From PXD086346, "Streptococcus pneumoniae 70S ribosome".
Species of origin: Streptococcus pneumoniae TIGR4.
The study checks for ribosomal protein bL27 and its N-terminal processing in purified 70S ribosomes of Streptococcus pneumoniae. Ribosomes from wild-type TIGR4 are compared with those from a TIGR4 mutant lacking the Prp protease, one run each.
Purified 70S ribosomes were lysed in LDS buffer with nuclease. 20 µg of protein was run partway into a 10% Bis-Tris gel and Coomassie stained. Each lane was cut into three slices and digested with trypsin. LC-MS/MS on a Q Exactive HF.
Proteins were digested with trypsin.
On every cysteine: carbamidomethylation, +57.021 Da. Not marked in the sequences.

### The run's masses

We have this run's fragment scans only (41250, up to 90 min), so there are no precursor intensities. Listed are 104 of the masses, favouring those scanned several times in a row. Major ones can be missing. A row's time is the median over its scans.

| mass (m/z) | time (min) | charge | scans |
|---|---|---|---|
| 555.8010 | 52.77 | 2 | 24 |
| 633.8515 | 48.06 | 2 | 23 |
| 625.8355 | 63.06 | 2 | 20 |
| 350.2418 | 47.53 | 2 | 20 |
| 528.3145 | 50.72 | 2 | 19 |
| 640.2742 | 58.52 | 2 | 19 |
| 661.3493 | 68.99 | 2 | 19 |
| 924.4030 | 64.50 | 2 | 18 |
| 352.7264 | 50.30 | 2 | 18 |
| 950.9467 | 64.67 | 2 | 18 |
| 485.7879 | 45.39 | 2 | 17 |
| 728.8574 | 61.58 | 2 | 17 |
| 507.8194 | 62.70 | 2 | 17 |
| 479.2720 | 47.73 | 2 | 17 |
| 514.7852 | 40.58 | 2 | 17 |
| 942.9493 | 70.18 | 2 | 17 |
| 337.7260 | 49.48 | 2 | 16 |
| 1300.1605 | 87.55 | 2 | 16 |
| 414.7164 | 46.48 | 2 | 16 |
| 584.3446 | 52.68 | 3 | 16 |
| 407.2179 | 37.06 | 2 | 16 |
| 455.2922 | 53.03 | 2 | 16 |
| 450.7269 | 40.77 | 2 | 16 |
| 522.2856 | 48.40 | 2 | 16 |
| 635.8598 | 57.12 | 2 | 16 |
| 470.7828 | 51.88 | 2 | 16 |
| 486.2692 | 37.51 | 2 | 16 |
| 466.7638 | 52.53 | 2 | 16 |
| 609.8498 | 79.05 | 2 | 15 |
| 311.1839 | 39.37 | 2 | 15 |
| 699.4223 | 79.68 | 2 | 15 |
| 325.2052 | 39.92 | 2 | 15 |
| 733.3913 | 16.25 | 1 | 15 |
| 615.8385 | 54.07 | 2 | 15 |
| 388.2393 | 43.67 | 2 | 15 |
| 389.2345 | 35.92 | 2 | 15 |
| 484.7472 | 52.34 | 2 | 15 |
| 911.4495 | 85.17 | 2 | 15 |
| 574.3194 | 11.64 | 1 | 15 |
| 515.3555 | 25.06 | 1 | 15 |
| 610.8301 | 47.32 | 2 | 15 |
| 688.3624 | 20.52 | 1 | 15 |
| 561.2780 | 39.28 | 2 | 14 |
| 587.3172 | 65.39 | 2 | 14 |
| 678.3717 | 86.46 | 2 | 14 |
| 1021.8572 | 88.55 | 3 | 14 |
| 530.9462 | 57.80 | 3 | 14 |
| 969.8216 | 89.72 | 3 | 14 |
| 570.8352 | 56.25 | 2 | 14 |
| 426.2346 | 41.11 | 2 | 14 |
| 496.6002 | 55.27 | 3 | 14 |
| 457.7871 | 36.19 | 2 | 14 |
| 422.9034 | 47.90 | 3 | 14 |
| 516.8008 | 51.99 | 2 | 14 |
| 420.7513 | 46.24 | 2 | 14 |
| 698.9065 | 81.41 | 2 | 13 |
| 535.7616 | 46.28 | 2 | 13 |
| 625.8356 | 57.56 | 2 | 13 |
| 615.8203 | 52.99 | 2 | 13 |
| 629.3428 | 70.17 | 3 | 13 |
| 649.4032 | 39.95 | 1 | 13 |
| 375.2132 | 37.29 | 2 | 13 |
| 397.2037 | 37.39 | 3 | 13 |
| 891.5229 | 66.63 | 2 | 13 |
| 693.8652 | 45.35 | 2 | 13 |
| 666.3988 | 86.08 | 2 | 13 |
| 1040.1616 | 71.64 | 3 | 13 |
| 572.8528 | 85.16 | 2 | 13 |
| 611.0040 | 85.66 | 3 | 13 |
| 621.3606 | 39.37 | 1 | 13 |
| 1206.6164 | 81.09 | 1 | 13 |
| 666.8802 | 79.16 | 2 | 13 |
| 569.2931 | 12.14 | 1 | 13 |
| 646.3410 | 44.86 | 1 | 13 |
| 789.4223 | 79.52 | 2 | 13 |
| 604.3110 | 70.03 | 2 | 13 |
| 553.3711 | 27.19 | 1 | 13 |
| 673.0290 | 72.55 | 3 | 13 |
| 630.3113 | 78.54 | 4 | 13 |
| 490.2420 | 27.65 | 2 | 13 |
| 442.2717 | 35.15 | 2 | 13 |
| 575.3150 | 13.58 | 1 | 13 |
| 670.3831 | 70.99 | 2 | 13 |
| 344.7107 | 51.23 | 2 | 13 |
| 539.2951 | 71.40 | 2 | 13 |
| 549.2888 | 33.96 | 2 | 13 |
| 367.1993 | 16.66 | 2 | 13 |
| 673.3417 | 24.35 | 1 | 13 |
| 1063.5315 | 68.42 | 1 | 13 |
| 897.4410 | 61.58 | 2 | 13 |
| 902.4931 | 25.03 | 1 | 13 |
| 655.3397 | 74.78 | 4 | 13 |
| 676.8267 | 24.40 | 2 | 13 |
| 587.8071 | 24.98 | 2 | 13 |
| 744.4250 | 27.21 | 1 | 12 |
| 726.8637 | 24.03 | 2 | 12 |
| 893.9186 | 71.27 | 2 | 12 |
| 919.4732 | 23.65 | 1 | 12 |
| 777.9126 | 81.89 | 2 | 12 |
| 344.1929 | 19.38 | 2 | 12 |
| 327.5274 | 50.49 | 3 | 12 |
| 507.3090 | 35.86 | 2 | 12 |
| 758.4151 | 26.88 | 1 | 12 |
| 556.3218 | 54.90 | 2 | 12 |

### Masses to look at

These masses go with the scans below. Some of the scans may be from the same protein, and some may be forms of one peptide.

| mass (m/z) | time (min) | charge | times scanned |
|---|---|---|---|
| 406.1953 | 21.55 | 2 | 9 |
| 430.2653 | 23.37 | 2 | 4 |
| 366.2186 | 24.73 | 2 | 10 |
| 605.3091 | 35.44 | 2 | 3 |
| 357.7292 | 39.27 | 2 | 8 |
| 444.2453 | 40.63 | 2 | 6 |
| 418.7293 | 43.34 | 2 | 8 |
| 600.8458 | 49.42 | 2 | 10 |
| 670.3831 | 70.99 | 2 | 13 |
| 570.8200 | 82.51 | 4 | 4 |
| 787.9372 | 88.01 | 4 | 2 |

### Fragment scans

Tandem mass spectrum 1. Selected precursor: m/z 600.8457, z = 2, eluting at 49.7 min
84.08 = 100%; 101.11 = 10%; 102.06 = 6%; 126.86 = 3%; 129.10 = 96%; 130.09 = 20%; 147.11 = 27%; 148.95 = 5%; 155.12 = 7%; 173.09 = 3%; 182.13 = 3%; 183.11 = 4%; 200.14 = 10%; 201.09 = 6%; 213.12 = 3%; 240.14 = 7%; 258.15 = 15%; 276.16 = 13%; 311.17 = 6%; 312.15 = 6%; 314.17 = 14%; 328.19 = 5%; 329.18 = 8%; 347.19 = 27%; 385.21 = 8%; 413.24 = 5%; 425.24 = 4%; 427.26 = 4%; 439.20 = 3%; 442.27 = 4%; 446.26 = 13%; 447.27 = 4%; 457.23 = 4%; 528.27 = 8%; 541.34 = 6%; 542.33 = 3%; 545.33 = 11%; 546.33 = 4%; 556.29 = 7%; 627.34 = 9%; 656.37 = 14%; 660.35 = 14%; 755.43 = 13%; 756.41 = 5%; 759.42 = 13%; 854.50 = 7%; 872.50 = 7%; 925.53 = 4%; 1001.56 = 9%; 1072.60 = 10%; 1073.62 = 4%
Matched peaks:
84.08  imm K-NH3
101.11  a1
102.06  imm E
129.10  y1-H2O
147.11  y1
173.09  internal-AE-CO
182.13  b2-H2O
183.11  b2-NH3
200.14  b2
201.09  internal-AE
258.15  y2-H2O
276.16  y2
311.17  b3-H2O
312.15  b3-NH3
314.17  internal-AEL
328.19  internal-LVD
329.18  b3
347.19  y3
413.24  internal-AELV
425.24  b4-NH3
427.26  internal-LVDV
442.27  b4
446.26  y4
457.23  internal-ELVD
541.34  b5
545.33  y5
656.37  b6
660.35  y6
755.43  b7
759.42  y7
854.50  b8
872.50  y8
925.53  b9
1001.56  y9
1072.60  y10
Sequence: KAELVDVVAEK (0.99)

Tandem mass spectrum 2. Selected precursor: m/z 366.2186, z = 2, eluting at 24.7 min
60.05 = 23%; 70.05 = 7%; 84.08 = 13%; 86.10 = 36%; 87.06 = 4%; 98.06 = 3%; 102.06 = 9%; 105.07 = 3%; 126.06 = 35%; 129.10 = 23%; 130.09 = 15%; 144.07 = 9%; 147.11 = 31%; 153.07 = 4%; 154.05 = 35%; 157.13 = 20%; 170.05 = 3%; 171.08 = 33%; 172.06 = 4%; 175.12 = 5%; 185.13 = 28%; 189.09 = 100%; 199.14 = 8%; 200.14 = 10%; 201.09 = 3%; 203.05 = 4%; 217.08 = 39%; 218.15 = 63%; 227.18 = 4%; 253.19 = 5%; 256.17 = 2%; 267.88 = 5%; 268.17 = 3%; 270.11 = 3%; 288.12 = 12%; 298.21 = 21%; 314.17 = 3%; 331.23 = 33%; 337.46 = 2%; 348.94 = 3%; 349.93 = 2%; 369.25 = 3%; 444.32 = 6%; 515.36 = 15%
Matched peaks:
60.05  a1
84.08  imm K-NH3
86.10  imm L/I
102.06  imm E
129.10  y1-H2O
147.11  y1
157.13  internal-AI-CO
185.13  internal-AI
189.09  a2
200.14  y2-H2O
201.09  internal-EA
217.08  b2
218.15  y2
227.18  internal-II
270.11  b3-H2O
288.12  b3
298.21  internal-AII
314.17  internal-EAI
331.23  y3
444.32  y4
515.36  y5
Sequence: SEAIIAK (0.95)

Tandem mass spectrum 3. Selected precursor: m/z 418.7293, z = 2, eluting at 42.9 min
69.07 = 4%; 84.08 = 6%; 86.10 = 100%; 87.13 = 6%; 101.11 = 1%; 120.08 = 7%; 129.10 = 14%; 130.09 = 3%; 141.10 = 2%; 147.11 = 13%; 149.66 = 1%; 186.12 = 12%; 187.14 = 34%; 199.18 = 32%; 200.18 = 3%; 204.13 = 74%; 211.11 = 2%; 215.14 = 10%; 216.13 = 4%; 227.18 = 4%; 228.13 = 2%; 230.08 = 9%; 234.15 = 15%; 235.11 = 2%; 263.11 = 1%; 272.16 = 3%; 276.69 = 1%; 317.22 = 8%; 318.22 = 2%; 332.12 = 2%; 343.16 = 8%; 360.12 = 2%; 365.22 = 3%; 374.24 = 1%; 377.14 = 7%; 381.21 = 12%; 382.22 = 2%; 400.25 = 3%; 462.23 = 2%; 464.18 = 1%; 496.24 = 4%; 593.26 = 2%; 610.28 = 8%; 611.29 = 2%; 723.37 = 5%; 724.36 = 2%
Matched peaks:
84.08  imm K-NH3
86.10  imm L/I
101.11  imm K
120.08  imm F
129.10  y1-H2O
130.09  y1-NH3
147.11  y1
199.18  a2
216.13  y2-H2O
227.18  b2
228.13  internal-LN
230.08  internal-ND
234.15  y2
235.11  internal-FS
343.16  internal-LND
377.14  internal-NDF
381.21  y3
464.18  internal-NDFS
496.24  y4
593.26  y5-NH3
610.28  y5
723.37  y6
Sequence: ILNDFSK (0.99)

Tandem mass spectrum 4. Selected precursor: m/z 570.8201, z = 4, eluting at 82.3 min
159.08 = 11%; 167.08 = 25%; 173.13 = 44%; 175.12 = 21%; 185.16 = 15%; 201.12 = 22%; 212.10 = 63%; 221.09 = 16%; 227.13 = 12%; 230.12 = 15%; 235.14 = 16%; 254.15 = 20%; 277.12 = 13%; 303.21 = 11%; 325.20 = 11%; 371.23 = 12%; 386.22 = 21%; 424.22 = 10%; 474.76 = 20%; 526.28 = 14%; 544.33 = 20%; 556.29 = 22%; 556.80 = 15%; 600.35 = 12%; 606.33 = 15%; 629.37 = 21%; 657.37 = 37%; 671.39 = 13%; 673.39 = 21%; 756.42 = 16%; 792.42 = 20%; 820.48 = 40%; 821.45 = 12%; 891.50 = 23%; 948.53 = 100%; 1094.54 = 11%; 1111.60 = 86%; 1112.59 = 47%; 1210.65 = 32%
Matched peaks:
175.12  y1
386.22  y3
600.35  y5
671.39  y6
Sequence: GGAIEGAVASKEEILALATLPNR (0.60)

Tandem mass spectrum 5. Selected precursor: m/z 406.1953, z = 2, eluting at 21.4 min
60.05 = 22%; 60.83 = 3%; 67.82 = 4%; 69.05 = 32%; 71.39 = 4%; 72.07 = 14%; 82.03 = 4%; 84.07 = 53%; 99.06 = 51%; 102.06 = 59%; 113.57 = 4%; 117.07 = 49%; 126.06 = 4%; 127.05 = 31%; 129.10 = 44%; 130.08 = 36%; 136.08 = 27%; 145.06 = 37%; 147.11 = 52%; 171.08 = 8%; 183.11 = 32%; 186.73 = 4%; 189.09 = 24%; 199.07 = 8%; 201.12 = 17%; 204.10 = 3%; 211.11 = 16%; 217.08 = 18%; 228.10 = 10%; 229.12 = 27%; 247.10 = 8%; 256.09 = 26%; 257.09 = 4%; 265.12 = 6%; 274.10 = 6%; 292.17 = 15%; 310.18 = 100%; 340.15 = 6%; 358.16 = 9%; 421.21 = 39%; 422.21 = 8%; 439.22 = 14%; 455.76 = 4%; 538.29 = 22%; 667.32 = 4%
Matched peaks:
60.05  imm S
102.06  imm E
117.07  a2
127.05  b2-H2O
129.10  y1-H2O
136.08  imm Y
145.06  b2
147.11  y1
189.09  internal-SE-CO
199.07  internal-SE-H2O
201.12  internal-EV-CO
211.11  internal-EV-H2O
217.08  internal-SE
229.12  internal-EV
256.09  b3-H2O
274.10  b3
292.17  y2-H2O
310.18  y2
340.15  internal-EVE-H2O
358.16  internal-EVE
421.21  y3-H2O
439.22  y3
538.29  y4
Sequence: GSEVEYK (0.99)

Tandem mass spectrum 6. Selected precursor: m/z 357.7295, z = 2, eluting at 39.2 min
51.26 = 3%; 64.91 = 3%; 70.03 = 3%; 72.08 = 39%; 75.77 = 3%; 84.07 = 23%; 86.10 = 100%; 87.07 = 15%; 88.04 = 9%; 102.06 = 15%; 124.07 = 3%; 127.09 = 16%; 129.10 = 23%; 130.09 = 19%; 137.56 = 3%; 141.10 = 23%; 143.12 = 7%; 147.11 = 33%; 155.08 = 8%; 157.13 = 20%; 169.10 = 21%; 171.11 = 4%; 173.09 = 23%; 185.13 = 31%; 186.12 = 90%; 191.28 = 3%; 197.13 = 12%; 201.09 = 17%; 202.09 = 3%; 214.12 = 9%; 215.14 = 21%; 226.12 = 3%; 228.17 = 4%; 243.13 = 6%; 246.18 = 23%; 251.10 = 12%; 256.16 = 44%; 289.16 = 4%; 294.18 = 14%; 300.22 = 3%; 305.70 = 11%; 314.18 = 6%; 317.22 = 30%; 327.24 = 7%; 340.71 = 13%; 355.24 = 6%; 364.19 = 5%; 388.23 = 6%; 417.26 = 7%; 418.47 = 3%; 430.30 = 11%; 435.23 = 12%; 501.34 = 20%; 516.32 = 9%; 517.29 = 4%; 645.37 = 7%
Matched peaks:
72.08  imm V
86.10  imm L/I
130.09  y1-NH3
143.12  internal-VA-CO
147.11  y1
157.13  internal-AL-CO
171.11  internal-VA
185.13  internal-AL
186.12  a2
214.12  b2
228.17  y2-H2O
246.18  y2
256.16  internal-ALA
317.22  y3
430.30  y4
501.34  y5
Sequence: NVALAVK (0.95)

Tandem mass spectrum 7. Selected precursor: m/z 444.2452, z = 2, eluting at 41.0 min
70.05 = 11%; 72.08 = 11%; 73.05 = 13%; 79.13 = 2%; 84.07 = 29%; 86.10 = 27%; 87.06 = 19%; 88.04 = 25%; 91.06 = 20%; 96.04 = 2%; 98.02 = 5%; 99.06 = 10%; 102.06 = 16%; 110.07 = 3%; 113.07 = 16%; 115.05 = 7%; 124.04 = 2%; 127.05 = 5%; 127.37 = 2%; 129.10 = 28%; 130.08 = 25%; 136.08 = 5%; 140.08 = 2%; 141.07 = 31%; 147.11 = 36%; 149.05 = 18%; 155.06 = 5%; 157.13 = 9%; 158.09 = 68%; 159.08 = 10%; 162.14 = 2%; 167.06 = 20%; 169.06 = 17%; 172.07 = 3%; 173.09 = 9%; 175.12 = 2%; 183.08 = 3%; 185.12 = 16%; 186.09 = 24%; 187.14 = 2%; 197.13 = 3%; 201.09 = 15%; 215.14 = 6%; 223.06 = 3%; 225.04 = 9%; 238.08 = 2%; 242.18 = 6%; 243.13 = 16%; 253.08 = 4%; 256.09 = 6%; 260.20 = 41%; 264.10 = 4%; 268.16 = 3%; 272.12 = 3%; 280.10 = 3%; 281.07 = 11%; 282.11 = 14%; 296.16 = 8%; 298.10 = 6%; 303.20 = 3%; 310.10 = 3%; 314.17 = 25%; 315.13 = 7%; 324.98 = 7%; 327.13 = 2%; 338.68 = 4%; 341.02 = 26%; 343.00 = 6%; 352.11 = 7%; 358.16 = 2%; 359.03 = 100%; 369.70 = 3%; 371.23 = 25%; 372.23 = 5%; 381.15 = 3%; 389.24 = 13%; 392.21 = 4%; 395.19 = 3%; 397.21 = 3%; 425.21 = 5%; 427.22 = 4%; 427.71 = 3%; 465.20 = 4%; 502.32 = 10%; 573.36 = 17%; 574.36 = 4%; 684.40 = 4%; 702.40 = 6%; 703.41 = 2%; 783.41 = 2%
Matched peaks:
86.10  imm L/I
87.06  a1
102.06  imm E
129.10  y1-H2O
130.08  y1-NH3
147.11  y1
158.09  a2
169.06  b2-NH3
186.09  b2
242.18  y2-H2O
260.20  y2
272.12  internal-AEA
296.16  internal-EAL-H2O
298.10  b3-NH3
314.17  internal-EAL
315.13  b3
371.23  y3-H2O
389.24  y3
502.32  y4
573.36  y5
684.40  y6-H2O
702.40  y6
Sequence: NAEALEIK (0.99)

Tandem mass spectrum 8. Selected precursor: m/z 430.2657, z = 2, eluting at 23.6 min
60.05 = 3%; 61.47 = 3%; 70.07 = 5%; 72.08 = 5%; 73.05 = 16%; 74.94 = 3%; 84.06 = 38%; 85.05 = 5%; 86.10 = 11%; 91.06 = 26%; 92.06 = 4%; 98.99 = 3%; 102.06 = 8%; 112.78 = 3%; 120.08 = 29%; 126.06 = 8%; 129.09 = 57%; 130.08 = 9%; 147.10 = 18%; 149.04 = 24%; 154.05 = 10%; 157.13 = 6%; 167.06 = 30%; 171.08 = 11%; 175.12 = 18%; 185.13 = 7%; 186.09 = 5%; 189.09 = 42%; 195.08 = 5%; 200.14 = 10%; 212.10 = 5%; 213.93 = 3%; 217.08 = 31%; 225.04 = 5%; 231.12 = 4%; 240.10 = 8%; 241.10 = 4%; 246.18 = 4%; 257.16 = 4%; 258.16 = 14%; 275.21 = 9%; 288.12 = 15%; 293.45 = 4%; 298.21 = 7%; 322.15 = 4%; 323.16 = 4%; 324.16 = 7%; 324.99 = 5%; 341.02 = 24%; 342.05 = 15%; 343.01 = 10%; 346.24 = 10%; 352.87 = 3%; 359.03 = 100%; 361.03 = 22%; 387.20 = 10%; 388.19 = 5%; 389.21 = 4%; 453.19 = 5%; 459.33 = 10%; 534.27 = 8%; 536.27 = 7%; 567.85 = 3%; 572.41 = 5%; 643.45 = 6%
Compared with scan 2, the neutral mass is about 128.09 Da heavier. The peaks in common include that scan's b2 and b3. Shifted by that mass: scan 2's y1 to 275.21 (y2 here), y2 to 346.24 (y3 here), y3 to 459.33 (y4 here), y4 to 572.41 (y5 here), y5 to 643.45 (y6 here).
Matched peaks:
60.05  a1
86.10  imm L/I
102.06  imm E
189.09  a2
217.08  b2
275.21  y2
288.12  b3
346.24  y3
459.33  y4
572.41  y5
643.45  y6
Sequence: SEAIIAKK (0.98)

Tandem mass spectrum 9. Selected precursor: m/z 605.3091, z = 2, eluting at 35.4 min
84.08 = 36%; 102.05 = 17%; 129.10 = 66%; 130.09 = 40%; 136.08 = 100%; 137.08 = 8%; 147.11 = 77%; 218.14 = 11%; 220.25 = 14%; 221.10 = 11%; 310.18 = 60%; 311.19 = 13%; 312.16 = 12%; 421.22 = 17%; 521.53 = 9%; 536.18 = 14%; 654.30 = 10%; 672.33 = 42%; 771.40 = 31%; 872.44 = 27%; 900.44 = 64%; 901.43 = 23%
Against scan 5, this peptide measures about 398.23 Da heavier. The peaks in common include scan 5's y1 and y2. Shifted by that mass: scan 5's b3 to 672.33 (b6 here).
Matched peaks:
84.08  imm K-NH3
102.05  a1
129.10  y1-H2O
130.09  y1-NH3
136.08  imm Y
137.08  imm Y+i
147.11  y1
310.18  y2
672.33  b6
771.40  b7
872.44  a8
900.44  b8
Sequence: ELRGSEVEYK (0.90)

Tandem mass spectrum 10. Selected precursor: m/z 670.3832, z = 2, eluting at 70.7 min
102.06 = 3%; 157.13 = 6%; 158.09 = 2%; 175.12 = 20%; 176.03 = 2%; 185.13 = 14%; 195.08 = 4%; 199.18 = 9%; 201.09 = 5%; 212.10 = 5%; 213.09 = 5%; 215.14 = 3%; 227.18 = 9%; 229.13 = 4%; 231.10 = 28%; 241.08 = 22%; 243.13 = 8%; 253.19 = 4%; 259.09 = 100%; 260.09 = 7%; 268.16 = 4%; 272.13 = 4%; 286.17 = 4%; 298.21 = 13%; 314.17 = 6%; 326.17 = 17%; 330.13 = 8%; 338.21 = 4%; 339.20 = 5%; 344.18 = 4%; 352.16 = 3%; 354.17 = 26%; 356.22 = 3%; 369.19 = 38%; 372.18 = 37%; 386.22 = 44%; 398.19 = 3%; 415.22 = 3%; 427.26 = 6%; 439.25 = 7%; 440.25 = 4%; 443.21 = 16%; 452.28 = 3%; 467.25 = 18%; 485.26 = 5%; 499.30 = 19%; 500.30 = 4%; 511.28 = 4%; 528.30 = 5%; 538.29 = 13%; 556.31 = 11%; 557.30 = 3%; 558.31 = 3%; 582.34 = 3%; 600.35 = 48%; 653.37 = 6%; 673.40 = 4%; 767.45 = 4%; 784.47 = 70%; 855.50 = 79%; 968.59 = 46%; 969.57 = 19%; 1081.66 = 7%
Matched peaks:
102.06  a1
157.13  internal-LA-CO
158.09  y1-NH3
175.12  y1
185.13  internal-LA
199.18  internal-IL-CO
212.10  internal-PN
215.14  internal-TL
227.18  internal-IL
231.10  a2
241.08  b2-H2O
243.13  internal-EI
272.13  y2-NH3
298.21  internal-ILA
338.21  internal-EIL-H2O
344.18  a3
354.17  b3-H2O
356.22  internal-EIL
369.19  y3-NH3
372.18  b3
386.22  y3
427.26  internal-EILA
467.25  b4-H2O
485.26  b4
499.30  y4
528.30  a5
538.29  b5-H2O
556.31  b5
582.34  y5-H2O
600.35  y5
653.37  y6-H2O
767.45  y7-NH3
784.47  y7
855.50  y8
968.59  y9
1081.66  y10
Sequence: EEILALATLPNR (0.99)

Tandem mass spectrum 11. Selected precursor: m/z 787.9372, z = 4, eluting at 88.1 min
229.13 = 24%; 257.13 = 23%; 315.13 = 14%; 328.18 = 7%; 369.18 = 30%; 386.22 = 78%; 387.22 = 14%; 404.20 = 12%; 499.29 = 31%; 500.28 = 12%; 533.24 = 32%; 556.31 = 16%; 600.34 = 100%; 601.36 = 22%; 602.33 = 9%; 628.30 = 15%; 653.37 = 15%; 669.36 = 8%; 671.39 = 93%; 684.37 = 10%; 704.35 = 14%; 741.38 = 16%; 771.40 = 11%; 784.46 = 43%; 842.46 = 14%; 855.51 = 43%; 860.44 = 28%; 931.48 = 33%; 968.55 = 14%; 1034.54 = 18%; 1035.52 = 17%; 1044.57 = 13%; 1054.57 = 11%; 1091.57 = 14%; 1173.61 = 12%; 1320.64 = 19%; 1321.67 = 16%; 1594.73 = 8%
Compared with scan 10, the neutral mass is about 1808.97 Da heavier. Recurring here: that scan's y3, y4, y5, y7 and y8.
Matched peaks:
315.13  b3
369.18  y3-NH3
386.22  y3
499.29  y4
600.34  y5
628.30  b6
653.37  y6-H2O
671.39  y6
704.35  b15-NH3²⁺
741.38  b7
784.46  y7
855.51  y8
1034.54  b21²⁺
1054.57  b11
Sequence: NAEALEIKGGAIEGAVASKEEILALATLPNR (0.90)

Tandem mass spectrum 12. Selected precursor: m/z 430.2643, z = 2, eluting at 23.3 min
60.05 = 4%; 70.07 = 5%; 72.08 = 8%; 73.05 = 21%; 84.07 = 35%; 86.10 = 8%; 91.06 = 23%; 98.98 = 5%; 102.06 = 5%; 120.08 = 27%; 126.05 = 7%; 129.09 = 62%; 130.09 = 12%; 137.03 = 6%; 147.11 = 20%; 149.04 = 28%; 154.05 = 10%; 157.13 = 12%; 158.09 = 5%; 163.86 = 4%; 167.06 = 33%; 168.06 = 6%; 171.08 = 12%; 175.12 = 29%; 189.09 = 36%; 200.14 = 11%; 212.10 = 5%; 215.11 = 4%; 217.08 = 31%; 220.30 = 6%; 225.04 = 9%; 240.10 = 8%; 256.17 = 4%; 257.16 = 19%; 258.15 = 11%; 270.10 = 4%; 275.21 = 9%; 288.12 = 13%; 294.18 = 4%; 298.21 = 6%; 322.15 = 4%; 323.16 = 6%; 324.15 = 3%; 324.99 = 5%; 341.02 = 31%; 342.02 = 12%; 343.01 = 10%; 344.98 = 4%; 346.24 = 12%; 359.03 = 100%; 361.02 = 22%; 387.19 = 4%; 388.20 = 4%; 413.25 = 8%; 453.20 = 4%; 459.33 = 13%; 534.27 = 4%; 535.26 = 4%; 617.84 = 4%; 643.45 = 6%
Same precursor as scan 8 and at about the same time. The peaks in common include scan 8's b2, b3, y2, y3, y4 and y6.
Matched peaks:
60.05  a1
86.10  imm L/I
102.06  imm E
130.09  y1-NH3
147.11  y1
189.09  a2
217.08  b2
275.21  y2
288.12  b3
346.24  y3
459.33  y4
643.45  y6
Sequence: SEAIIAKK (0.98)

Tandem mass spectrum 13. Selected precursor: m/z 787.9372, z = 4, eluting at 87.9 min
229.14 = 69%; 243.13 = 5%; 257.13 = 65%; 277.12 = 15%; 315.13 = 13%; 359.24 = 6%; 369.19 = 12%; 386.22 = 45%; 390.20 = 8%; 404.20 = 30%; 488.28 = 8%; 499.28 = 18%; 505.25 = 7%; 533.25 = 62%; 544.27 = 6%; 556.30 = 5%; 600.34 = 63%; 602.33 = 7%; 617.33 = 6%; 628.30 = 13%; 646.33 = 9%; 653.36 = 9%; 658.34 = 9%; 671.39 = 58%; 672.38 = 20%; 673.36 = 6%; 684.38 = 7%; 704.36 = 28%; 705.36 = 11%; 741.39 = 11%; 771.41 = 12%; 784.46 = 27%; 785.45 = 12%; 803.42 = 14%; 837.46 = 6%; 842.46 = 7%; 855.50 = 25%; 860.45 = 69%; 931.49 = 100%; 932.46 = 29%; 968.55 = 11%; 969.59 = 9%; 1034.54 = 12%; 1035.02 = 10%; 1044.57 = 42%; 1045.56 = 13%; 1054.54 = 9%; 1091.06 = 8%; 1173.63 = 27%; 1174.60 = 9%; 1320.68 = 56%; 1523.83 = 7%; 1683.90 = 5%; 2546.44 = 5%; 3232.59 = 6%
The same precursor as scan 11 and at about the same time. Shared peaks include scan 11's b6, b7, b21²⁺, y3, y5, y6, y7 and y8.
Matched peaks:
315.13  b3
369.19  y3-NH3
386.22  y3
600.34  y5
628.30  b6
671.39  y6
704.36  b15-NH3²⁺
741.39  b7
784.46  y7
855.50  y8
1034.54  b21²⁺
1054.54  b11
1091.06  b22²⁺
1523.83  b16
Sequence: NAEALEIKGGAIEGAVASKEEILALATLPNR (0.90)

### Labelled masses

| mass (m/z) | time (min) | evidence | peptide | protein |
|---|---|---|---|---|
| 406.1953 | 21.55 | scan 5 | GSEVEYK | rplJ |
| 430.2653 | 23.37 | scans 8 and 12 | SEAIIAKK | rplJ |
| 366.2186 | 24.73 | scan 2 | SEAIIAK | rplJ |
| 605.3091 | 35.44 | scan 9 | ELRGSEVEYK | rplJ |
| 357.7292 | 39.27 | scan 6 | NVALAVK | rplJ |
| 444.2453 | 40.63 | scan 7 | NAEALEIK | rplJ |
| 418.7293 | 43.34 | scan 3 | ILNDFSK | rplJ |
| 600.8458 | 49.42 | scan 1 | KAELVDVVAEK | rplJ |
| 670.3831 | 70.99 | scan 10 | EEILALATLPNR | rplJ |
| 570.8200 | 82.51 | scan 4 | GGAIEGAVASKEEILALATLPNR (uncertain) | rplJ, if the peptide is right |
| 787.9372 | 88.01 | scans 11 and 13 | NAEALEIKGGAIEGAVASKEEILALATLPNR | rplJ |

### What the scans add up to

- Scans 1, 2, 3, 5, 6, 7, 8, 9, 10, 11, 12 and 13: 10 peptides of Large ribosomal subunit protein uL10 (rplJ, P66050). These scans cover residues 2-19, 45-54, 96-133 and 150-156 of its 166 residues. Scan 4 may belong here too.